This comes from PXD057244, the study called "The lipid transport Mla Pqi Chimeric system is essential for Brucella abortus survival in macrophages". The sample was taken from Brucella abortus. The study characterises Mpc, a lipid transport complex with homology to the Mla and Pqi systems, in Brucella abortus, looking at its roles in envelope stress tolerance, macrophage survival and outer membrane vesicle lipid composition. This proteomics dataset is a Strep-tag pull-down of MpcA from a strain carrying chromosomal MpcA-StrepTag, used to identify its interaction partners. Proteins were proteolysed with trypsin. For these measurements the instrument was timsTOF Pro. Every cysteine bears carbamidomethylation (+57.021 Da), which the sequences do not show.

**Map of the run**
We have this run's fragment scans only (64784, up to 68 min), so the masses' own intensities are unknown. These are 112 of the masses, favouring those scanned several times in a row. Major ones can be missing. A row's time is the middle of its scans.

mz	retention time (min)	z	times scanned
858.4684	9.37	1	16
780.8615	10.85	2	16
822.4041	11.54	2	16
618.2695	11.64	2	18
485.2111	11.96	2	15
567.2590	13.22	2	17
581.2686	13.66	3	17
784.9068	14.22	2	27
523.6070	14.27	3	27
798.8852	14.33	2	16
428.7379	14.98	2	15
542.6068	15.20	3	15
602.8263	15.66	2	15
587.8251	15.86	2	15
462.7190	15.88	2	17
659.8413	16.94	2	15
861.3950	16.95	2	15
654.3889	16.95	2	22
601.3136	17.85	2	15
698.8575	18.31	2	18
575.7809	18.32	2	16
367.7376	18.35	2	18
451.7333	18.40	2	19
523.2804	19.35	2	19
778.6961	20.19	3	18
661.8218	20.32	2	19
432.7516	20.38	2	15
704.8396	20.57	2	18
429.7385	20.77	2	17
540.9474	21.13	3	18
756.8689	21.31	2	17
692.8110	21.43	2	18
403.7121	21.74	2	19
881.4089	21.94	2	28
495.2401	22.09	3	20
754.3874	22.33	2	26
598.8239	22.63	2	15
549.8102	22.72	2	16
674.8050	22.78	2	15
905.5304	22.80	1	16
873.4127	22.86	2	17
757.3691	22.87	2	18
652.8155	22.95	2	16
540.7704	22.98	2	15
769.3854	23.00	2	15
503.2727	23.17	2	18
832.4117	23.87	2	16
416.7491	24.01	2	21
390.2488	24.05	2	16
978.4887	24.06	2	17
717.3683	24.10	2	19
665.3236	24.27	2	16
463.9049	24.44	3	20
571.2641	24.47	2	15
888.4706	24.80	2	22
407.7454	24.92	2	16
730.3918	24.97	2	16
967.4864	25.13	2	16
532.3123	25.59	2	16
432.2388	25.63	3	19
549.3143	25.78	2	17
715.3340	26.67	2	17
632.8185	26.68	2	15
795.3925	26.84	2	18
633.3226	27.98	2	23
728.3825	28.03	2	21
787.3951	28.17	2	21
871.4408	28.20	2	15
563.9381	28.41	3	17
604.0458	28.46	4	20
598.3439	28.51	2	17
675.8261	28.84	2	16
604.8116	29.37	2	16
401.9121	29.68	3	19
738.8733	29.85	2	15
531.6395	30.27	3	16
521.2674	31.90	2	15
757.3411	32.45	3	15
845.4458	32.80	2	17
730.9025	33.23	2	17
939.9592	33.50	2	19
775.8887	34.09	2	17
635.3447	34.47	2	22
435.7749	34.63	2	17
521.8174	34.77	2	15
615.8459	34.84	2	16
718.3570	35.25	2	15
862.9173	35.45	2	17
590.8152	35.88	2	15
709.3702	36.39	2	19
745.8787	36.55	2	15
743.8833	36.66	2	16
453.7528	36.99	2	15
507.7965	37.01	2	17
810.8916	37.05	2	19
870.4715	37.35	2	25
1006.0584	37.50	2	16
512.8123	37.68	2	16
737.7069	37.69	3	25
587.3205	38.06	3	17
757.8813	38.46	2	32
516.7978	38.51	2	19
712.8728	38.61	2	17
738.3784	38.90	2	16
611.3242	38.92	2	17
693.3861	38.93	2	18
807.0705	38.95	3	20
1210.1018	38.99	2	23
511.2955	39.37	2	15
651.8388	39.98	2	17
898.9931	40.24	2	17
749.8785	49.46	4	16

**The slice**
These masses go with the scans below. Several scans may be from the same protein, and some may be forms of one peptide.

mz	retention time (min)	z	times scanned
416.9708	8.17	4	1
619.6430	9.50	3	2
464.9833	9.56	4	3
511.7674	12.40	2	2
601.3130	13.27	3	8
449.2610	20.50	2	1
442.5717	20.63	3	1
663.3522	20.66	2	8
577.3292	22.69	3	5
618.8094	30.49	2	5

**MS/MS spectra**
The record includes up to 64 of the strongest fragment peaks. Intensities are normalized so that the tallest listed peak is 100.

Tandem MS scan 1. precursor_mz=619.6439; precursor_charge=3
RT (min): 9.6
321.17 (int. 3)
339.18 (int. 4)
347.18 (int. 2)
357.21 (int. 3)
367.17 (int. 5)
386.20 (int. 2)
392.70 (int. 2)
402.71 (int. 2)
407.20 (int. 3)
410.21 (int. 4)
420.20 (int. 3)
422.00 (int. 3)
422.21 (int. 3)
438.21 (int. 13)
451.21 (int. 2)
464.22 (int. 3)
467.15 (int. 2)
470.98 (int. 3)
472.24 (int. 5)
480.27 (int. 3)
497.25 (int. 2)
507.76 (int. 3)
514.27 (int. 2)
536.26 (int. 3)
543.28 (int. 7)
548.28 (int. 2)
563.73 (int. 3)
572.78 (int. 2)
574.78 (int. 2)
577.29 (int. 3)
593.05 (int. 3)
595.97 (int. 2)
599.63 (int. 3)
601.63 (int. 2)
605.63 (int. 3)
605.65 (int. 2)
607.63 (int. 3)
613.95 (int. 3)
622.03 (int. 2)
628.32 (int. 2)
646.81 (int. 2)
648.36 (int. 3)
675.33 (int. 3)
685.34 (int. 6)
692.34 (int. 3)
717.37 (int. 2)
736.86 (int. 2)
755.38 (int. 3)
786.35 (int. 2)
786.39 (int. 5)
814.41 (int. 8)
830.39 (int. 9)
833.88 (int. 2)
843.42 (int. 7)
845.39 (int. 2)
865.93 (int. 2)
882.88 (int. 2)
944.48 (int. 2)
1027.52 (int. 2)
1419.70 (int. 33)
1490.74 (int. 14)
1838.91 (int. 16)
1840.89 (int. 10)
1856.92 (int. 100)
Peak assignments:
339.18 → a(4)
367.17 → b(4)
407.20 → THAP internal
410.21 → a(5)
420.20 → b(5)-H2O
422.21 → y(8)^2+
438.21 → b(5)
451.21 → b(10)^2+
464.22 → PGTHA internal
507.76 → b(11)^2+
514.27 → y(10)^2+
536.26 → b(12)^2+
543.28 → y(16)^3+
548.28 → y(5)
675.33 → b(8)-H2O
685.34 → y(6)
736.86 → y(15)-H2O^2+
786.39 → y(7)
814.41 → y(16)^2+
830.39 → b(9)
843.42 → y(8)
1027.52 → y(10)
1419.70 → y(14)
1490.74 → y(15)
1856.92 → precursor
Suggested sequence: AGTHAPGTHALGTHAQSSR
Confidence: very high
Other possibilities: none close
Protein: Basic proline-rich protein (BruAb1_1043, Q57D92)

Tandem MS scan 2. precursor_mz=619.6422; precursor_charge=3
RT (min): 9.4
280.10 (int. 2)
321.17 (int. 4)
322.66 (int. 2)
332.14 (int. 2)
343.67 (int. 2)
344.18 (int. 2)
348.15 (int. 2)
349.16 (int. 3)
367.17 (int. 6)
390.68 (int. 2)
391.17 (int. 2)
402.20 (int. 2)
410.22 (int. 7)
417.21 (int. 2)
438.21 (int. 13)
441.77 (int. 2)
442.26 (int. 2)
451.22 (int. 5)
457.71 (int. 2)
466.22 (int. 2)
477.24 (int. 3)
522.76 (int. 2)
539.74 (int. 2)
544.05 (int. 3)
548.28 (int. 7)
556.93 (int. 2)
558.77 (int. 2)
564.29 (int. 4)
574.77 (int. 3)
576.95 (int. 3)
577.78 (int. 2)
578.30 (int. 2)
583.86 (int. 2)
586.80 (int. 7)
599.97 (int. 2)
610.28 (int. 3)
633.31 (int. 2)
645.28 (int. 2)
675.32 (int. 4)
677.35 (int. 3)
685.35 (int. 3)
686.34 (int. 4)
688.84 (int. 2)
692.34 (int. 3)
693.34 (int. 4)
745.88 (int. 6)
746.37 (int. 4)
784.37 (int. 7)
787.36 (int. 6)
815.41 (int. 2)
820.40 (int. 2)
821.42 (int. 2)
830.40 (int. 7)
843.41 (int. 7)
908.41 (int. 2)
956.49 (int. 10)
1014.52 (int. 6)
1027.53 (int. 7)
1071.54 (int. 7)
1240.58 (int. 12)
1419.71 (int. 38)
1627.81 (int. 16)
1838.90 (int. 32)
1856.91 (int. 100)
Same precursor as scan 1 and at about the same time. Recurring here: that scan's b(5), b(9), b(10)^2+, y(5), y(6), y(8), y(10) and y(14).
Peak assignments:
349.16 → b(4)-H2O
367.17 → b(4)
410.22 → a(5)
438.21 → b(5)
451.22 → b(10)^2+
477.24 → y(4)
548.28 → y(5)
577.78 → b(13)-H2O^2+
586.80 → b(13)^2+
633.31 → y(12)^2+
675.32 → b(8)-H2O
685.35 → y(6)
693.34 → b(8)
745.88 → y(15)^2+
746.37 → b(16)-NH3^2+
830.40 → b(9)
843.41 → y(8)
956.49 → y(9)
1014.52 → b(11)
1027.53 → y(10)
1071.54 → b(12)
1419.71 → y(14)
1627.81 → y(16)
1856.91 → precursor
Suggested sequence: AGTHAPGTHALGTHAQSSR
Confidence: very high
Other possibilities: none close
Protein: Basic proline-rich protein (BruAb1_1043, Q57D92)

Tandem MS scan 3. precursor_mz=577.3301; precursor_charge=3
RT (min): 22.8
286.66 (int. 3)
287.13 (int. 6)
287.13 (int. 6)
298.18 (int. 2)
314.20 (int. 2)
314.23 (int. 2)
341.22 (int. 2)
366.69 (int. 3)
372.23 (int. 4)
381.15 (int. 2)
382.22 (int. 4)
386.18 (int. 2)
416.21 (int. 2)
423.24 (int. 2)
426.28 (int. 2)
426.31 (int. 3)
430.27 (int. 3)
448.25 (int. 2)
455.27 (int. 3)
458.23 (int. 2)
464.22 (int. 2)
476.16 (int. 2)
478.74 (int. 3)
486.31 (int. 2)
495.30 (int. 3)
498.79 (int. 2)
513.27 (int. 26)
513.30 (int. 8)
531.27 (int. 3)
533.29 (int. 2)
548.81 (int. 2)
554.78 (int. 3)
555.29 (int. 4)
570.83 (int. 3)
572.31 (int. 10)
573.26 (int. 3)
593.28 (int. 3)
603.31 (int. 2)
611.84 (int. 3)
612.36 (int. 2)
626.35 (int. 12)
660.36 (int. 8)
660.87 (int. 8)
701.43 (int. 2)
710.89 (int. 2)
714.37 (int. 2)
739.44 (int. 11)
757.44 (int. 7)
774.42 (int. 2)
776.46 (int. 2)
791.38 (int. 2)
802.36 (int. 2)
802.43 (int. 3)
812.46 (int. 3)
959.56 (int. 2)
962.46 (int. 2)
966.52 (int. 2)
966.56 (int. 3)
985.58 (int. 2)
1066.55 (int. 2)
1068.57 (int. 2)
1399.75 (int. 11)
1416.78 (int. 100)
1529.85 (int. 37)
Peak assignments:
286.66 → y(5)^2+
314.20 → b(3)
372.23 → b(7)-H2O^2+
458.23 → y(4)-NH3
555.29 → y(5)-NH3
570.83 → b(12)-H2O^2+
572.31 → y(5)
603.31 → y(12)-NH3^2+
611.84 → y(12)^2+
660.36 → y(13)^2+
660.87 → y(13)^2+ isotope
1066.55 → y(11)
1399.75 → y(14)-NH3
1416.78 → y(14)
1529.85 → y(15)
Suggested sequence: TVLPPRPAPSAAPNSVR
Confidence: high
Other possibilities: none close
Protein: Basic proline-rich protein (BruAb1_1043, Q57D92)

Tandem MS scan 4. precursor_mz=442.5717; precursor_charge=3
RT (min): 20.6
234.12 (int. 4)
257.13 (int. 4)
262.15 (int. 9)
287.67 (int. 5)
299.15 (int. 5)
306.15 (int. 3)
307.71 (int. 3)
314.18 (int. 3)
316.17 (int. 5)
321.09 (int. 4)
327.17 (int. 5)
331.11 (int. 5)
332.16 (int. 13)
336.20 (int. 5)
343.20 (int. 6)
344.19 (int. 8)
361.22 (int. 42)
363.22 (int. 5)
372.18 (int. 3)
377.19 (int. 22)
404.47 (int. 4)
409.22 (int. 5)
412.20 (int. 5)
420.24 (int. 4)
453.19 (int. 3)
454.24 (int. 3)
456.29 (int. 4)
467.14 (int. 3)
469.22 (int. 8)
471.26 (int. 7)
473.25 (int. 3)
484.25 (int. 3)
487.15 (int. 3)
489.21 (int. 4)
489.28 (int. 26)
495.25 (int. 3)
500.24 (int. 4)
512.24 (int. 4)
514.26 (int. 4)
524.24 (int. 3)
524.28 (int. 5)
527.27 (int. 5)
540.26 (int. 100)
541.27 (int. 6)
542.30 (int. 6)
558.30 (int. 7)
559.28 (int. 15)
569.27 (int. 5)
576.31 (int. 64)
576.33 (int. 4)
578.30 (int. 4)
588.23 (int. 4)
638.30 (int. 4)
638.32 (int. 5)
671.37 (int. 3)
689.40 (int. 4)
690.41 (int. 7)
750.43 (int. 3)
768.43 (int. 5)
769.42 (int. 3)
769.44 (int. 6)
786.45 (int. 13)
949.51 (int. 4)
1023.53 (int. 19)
Peak assignments:
262.15 → y(2)
306.15 → b(3)
332.16 → PAY internal
336.20 → y(6)-H2O^2+
343.20 → y(3)-H2O
344.19 → y(3)-NH3
361.22 → y(3)
377.19 → b(4)
469.22 → HPAY internal
471.26 → y(4)-H2O
489.28 → y(4)
524.28 → b(10)-NH3^2+
540.26 → b(5)
542.30 → PAYPL internal
558.30 → y(5)-H2O
559.28 → y(5)-NH3
576.31 → y(5)
671.37 → y(6)-H2O
689.40 → y(6)
768.43 → y(7)-H2O
769.42 → y(7)-NH3
786.45 → y(7)
949.51 → y(8)
Suggested sequence: AHPAYPLSQVSR
Confidence: very high
Other possibilities: none close
Protein: Basic proline-rich protein (BruAb1_1043, Q57D92)

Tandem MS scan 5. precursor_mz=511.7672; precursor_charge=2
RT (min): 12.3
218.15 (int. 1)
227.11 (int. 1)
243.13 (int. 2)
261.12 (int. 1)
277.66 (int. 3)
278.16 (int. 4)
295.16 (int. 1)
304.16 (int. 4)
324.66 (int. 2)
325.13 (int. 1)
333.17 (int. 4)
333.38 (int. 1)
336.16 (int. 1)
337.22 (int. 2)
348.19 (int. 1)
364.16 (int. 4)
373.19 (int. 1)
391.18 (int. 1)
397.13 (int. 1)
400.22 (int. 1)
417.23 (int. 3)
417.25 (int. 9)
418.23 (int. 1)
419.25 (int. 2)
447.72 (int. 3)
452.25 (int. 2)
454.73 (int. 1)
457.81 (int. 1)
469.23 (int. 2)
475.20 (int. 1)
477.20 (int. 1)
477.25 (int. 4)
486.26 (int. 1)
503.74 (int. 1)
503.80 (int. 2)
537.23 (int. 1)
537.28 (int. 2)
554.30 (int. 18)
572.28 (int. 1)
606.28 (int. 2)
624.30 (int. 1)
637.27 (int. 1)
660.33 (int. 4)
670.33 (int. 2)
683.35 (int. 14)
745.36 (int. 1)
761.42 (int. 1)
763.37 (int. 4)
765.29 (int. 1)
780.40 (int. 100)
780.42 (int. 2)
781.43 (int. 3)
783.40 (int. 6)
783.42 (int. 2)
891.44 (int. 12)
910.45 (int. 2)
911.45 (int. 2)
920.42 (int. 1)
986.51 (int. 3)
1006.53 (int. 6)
Peak assignments:
243.13 → b(2)
277.66 → y(4)^2+
304.16 → y(2)
333.17 → y(5)-H2O^2+
364.16 → PEH internal
400.22 → y(3)-NH3
417.25 → y(3)
469.23 → b(4)
477.25 → PEHI internal
537.28 → y(4)-NH3
554.30 → y(4)
606.28 → b(5)
683.35 → y(5)
763.37 → y(6)-NH3
780.40 → y(6)
891.44 → y(7)-H2O
Suggested sequence: IEPEHIER
Confidence: very high
Other possibilities: none close
Protein: Basic proline-rich protein (BruAb1_1043, Q57D92)

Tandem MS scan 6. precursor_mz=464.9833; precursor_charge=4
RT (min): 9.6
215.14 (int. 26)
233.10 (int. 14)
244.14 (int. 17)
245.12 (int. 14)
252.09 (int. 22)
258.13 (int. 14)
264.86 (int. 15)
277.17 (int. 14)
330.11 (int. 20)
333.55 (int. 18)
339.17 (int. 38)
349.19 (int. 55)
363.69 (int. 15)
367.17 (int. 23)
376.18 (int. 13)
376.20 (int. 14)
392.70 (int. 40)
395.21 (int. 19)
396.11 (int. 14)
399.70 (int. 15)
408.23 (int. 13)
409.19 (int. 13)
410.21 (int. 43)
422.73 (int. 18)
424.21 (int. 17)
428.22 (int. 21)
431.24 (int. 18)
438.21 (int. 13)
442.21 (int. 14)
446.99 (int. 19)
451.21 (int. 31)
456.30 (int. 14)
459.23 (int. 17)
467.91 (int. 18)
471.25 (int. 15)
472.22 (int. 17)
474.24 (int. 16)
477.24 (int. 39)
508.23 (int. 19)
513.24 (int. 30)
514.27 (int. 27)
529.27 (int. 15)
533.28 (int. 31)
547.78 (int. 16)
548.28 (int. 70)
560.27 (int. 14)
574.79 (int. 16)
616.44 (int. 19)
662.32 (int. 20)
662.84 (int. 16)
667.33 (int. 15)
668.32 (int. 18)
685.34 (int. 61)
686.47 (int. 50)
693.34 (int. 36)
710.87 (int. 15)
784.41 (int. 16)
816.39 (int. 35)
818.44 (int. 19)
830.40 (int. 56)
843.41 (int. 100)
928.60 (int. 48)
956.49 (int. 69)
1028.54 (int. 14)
The same neutral mass as scan 2, at another charge and at about the same time. Recurring here: scan 2's b(8), b(9), b(10)^2+, y(4), y(5), y(6), y(8) and y(9).
Peak assignments:
244.14 → y(2)-H2O
245.12 → y(2)-NH3
349.19 → y(3)
367.17 → b(4)
410.21 → a(5)
438.21 → b(5)
442.21 → b(10)-H2O^2+
451.21 → b(10)^2+
459.23 → y(4)-H2O
477.24 → y(4)
514.27 → y(10)^2+
548.28 → y(5)
667.33 → y(6)-H2O
668.32 → y(6)-NH3
685.34 → y(6)
693.34 → b(8)
830.40 → b(9)
843.41 → y(8)
956.49 → y(9)
Suggested sequence: AGTHAPGTHALGTHAQSSR
Confidence: very high
Other possibilities: none close
Protein: Basic proline-rich protein (BruAb1_1043, Q57D92)

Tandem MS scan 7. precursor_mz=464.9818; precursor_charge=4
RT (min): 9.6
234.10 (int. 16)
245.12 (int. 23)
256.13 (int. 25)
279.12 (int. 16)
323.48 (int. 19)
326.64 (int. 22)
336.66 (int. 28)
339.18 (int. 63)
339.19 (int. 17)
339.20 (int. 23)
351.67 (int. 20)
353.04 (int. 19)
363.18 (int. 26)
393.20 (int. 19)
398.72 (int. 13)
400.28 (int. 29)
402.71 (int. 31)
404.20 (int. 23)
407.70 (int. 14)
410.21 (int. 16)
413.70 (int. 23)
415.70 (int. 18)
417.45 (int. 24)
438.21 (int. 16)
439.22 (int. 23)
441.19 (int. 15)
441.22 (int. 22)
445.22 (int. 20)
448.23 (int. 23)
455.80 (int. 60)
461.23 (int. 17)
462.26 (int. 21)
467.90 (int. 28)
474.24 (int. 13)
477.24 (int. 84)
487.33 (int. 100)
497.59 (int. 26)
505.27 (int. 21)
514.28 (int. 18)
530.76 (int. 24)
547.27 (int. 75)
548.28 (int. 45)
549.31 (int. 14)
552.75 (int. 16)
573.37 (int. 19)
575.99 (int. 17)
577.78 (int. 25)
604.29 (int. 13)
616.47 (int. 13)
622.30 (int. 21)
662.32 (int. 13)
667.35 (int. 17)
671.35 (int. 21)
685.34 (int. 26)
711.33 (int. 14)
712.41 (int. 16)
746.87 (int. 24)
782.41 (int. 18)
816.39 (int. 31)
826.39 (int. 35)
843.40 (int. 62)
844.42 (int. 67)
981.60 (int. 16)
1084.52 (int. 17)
The same precursor as scan 6 and at about the same time. Shared peaks include scan 6's b(5), y(4), y(5), y(6) and y(8).
Peak assignments:
245.12 → y(2)-NH3
256.13 → PGT internal
363.18 → HAPG internal
410.21 → a(5)
413.70 → y(8)-NH3^2+
415.70 → b(9)^2+
438.21 → b(5)
477.24 → y(4)
497.59 → y(15)^3+
505.27 → y(10)-H2O^2+
548.28 → y(5)
577.78 → b(13)-H2O^2+
685.34 → y(6)
826.39 → y(8)-NH3
843.40 → y(8)
Suggested sequence: AGTHAPGTHALGTHAQSSR
Confidence: high
Other possibilities: none close
Protein: Basic proline-rich protein (BruAb1_1043, Q57D92)

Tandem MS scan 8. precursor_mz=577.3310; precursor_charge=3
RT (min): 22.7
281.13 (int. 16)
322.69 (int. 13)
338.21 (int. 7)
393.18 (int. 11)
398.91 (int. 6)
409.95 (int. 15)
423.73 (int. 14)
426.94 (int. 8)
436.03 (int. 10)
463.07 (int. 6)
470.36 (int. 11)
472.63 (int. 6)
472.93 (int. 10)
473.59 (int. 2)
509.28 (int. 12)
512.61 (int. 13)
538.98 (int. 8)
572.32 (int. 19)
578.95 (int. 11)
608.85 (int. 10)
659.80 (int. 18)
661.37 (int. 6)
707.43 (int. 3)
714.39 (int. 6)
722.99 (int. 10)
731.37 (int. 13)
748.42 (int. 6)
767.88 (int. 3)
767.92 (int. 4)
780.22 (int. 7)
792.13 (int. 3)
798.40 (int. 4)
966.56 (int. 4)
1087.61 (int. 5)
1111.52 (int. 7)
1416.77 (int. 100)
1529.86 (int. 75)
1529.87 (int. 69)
Same precursor as scan 3 and at about the same time. Recurring here: scan 3's y(5), y(14) and y(15).
Peak assignments:
472.93 → y(14)^3+
572.32 → y(5)
714.39 → y(7)
1087.61 → b(11)
1416.77 → y(14)
1529.86 → y(15)
Suggested sequence: TVLPPRPAPSAAPNSVR
Confidence: high
Other possibilities: none close
Protein: Basic proline-rich protein (BruAb1_1043, Q57D92)

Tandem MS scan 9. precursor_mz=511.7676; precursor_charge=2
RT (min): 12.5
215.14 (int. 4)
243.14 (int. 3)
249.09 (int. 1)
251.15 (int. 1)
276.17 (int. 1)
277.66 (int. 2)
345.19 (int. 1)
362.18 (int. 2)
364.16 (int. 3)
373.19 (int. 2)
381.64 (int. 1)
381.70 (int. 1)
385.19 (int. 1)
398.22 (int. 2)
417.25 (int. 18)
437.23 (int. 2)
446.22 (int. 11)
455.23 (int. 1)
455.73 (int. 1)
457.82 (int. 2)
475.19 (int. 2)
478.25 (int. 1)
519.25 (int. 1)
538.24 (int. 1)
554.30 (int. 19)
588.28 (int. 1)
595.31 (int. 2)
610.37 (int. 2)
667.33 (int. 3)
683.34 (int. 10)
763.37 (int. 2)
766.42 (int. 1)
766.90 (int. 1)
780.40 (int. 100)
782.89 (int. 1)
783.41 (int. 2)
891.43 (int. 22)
Same precursor as scan 5 and at about the same time. Recurring here: scan 5's b(2), y(3), y(4), y(4)^2+, y(5) and y(6).
Peak assignments:
215.14 → a(2)
243.14 → b(2)
277.66 → y(4)^2+
364.16 → PEH internal
381.70 → y(6)-H2O^2+
417.25 → y(3)
446.22 → y(7)-H2O^2+
455.23 → y(7)^2+
554.30 → y(4)
588.28 → b(5)-H2O
683.34 → y(5)
763.37 → y(6)-NH3
780.40 → y(6)
891.43 → y(7)-H2O
Suggested sequence: IEPEHIER
Confidence: very high
Other possibilities: none close
Protein: Basic proline-rich protein (BruAb1_1043, Q57D92)

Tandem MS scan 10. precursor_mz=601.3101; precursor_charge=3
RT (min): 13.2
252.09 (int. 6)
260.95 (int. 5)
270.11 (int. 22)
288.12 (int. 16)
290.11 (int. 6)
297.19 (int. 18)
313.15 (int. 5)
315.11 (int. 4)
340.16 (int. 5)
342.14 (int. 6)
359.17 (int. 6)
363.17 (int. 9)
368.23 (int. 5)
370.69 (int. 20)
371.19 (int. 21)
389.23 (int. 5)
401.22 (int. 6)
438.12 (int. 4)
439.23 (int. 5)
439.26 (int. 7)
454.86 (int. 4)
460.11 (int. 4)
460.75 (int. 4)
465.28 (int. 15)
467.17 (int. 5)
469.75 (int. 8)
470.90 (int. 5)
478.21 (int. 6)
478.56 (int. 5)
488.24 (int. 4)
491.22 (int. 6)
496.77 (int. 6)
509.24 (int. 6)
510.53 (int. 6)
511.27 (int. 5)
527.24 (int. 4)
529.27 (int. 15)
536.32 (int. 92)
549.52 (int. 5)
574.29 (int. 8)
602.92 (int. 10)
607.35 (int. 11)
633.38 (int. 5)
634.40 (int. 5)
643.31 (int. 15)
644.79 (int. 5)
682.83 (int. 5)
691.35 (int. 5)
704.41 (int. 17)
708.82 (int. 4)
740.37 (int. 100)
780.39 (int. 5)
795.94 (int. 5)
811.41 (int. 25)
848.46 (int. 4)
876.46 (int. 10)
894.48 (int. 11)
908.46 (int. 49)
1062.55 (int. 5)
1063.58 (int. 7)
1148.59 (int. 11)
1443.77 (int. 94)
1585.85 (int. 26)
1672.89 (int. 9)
Peak assignments:
270.11 → b(3)-H2O
288.12 → b(3)
297.19 → PAK internal
340.16 → PNQ internal
368.23 → APAK internal
370.69 → y(6)^2+
401.22 → y(3)
439.23 → b(10)-NH3^2+
465.28 → PAKPA internal
509.24 → b(6)-H2O
511.27 → y(4)-H2O
527.24 → b(6)
529.27 → y(4)
536.32 → PAKPAA internal
574.29 → y(11)^2+
643.31 → y(5)
740.37 → y(6)
811.41 → y(7)
876.46 → b(10)-H2O
894.48 → b(10)
908.46 → y(8)
1062.55 → b(12)
1443.77 → y(14)
1585.85 → y(16)
1672.89 → y(17)
Suggested sequence: ESAAPAKPAAPAPNQPER
Confidence: very high
Other possibilities: none close
Protein: Basic proline-rich protein (BruAb1_1043, Q57D92)

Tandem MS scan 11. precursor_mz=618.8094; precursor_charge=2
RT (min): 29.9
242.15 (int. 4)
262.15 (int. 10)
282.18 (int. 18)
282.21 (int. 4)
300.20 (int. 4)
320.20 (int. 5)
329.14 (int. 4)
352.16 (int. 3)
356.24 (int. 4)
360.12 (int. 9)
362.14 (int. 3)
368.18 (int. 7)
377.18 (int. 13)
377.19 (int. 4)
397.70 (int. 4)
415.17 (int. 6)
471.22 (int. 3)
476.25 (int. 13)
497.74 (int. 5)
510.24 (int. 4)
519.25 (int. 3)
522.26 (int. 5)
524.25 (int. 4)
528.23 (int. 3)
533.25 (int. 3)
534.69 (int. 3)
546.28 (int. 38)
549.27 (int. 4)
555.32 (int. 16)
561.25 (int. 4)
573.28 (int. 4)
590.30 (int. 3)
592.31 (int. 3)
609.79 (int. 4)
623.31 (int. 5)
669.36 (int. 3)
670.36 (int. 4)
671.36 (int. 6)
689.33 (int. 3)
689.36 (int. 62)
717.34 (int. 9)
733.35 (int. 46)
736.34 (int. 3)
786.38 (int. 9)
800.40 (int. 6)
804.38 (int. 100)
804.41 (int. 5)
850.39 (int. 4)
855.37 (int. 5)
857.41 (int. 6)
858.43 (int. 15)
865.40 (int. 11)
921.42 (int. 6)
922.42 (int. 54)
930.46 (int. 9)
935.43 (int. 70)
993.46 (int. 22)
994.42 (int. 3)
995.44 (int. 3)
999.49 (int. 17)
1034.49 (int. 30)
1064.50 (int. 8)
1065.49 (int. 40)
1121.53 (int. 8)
Peak assignments:
242.15 → AAV internal
262.15 → y(2)
282.18 → b(3)-H2O
300.20 → b(3)
329.14 → DAAA internal
377.18 → y(3)
476.25 → y(4)
689.36 → y(7)
786.38 → y(8)-H2O
804.38 → y(8)
858.43 → b(9)
935.43 → y(9)
1034.49 → y(10)
1121.53 → y(11)
Suggested sequence: LSVMDAAAVDSR as its M+2 isotope
Confidence: very high
Other possibilities: none close
Protein: Basic proline-rich protein (BruAb1_1043, Q57D92)

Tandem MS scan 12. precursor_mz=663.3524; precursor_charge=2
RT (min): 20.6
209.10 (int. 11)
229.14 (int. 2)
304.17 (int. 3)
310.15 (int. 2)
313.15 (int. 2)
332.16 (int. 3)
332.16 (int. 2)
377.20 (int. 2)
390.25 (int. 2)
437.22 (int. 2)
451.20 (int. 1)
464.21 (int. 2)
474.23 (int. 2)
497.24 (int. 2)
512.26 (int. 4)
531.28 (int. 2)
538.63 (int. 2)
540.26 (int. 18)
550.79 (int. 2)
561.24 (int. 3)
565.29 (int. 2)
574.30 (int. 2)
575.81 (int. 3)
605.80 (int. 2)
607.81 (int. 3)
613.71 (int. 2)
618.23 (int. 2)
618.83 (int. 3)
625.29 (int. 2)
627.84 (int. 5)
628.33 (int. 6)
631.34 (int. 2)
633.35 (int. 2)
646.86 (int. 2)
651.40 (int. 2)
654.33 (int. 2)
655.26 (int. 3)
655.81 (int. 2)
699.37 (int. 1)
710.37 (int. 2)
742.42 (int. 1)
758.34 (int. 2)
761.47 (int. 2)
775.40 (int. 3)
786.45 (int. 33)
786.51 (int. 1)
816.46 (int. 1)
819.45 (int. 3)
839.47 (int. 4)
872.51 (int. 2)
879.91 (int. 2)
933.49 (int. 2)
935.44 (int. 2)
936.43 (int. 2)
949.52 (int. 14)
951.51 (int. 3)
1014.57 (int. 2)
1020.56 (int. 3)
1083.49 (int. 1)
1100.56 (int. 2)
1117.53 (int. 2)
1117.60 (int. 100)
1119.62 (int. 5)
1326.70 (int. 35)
The same neutral mass as scan 4, at another charge and at about the same time. The peaks in common include that scan's b(4), b(5), y(7) and y(8).
Peak assignments:
209.10 → b(2)
310.15 → b(6)-H2O^2+
332.16 → PAY internal
377.20 → b(4)
474.23 → b(9)-H2O^2+
540.26 → b(5)
550.79 → y(10)-NH3^2+
618.83 → y(11)-H2O^2+
627.84 → y(11)^2+
786.45 → y(7)
949.52 → y(8)
1020.56 → y(9)
1100.56 → y(10)-NH3
1117.60 → y(10)
Suggested sequence: AHPAYPLSQVSR
Confidence: high
Other possibilities: none close
Protein: Basic proline-rich protein (BruAb1_1043, Q57D92)

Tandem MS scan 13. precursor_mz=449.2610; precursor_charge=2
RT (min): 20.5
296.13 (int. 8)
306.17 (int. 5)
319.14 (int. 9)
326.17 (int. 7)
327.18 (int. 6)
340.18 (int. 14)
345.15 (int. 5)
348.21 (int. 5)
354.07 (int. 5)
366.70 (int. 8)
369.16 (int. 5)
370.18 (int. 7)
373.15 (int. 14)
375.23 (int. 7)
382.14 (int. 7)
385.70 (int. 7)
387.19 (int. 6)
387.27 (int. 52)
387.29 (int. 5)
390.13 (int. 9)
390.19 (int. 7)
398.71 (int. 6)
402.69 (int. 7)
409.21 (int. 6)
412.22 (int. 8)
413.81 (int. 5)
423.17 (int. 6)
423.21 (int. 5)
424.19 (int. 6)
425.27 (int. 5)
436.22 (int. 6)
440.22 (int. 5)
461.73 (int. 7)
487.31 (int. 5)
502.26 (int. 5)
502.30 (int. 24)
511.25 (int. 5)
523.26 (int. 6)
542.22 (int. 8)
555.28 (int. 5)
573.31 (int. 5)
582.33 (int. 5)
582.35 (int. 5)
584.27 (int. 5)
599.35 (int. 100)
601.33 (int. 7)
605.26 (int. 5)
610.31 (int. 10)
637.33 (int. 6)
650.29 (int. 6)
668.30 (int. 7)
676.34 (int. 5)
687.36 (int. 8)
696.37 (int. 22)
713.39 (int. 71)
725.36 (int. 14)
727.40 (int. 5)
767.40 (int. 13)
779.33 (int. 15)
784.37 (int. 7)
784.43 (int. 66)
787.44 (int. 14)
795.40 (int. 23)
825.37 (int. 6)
Peak assignments:
327.18 → y(6)-NH3^2+
387.27 → y(3)
502.30 → y(4)
511.25 → b(5)
582.33 → y(5)-NH3
599.35 → y(5)
610.31 → b(6)
Suggested sequence: NLAPDVLR
Confidence: high
Other possibilities: none close
Protein: ABC transporter, permease protein (BruAb1_0085, Q57FT2)

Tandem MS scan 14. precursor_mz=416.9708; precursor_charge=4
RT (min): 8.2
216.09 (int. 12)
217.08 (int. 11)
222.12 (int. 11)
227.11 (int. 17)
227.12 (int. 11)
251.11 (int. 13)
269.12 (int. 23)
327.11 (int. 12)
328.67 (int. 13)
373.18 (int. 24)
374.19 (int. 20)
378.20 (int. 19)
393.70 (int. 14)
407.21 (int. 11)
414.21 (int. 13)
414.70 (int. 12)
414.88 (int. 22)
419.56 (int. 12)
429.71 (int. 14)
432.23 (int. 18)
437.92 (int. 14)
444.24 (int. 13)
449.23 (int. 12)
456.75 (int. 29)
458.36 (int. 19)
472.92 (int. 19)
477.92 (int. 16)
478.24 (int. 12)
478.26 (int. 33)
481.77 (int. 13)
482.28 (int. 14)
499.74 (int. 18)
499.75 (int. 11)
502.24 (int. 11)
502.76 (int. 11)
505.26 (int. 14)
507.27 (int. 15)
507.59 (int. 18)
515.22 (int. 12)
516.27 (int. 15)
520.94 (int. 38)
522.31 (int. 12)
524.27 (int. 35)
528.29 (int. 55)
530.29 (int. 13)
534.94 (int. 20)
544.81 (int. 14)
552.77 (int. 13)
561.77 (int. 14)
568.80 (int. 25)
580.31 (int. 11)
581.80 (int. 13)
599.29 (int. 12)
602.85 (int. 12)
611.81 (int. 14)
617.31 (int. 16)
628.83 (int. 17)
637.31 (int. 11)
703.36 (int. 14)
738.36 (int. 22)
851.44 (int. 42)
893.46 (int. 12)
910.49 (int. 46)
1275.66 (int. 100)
Peak assignments:
217.08 → b(2)
227.11 → b(4)-NH3^2+
373.18 → b(3)
378.20 → b(6)^2+
407.21 → y(6)^2+
414.21 → y(3)-NH3
528.29 → y(4)
599.29 → b(5)
738.36 → b(6)-NH3
893.46 → y(7)-NH3
910.49 → y(7)
1275.66 → y(10)-NH3
Suggested sequence: SERPERPERPQQR
Confidence: very high
Other possibilities: none close
Protein: Basic proline-rich protein (BruAb1_1043, Q57D92)

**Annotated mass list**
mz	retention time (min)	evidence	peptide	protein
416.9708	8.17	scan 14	SERPERPERPQQR	Basic proline-rich protein (Q57D92)
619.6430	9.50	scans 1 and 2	AGTHAPGTHALGTHAQSSR	Basic proline-rich protein (Q57D92)
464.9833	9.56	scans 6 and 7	AGTHAPGTHALGTHAQSSR	Basic proline-rich protein (Q57D92)
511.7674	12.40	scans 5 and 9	IEPEHIER	Basic proline-rich protein (Q57D92)
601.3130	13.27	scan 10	ESAAPAKPAAPAPNQPER	Basic proline-rich protein (Q57D92)
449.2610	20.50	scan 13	NLAPDVLR	ABC transporter, permease protein (Q57FT2)
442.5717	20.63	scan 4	AHPAYPLSQVSR	Basic proline-rich protein (Q57D92)
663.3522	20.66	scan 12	AHPAYPLSQVSR	Basic proline-rich protein (Q57D92)
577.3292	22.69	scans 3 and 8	TVLPPRPAPSAAPNSVR	Basic proline-rich protein (Q57D92)
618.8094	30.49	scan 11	LSVMDAAAVDSR as its M+2 isotope	Basic proline-rich protein (Q57D92)

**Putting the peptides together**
- Scans 1, 2, 3, 4, 5, 6, 7, 8, 9, 10, 11, 12 and 14: 7 peptides of Basic proline-rich protein (BruAb1_1043, Q57D92). These scans cover residues 56-67, 102-128, 231-259 and 289-319 of its 418 residues.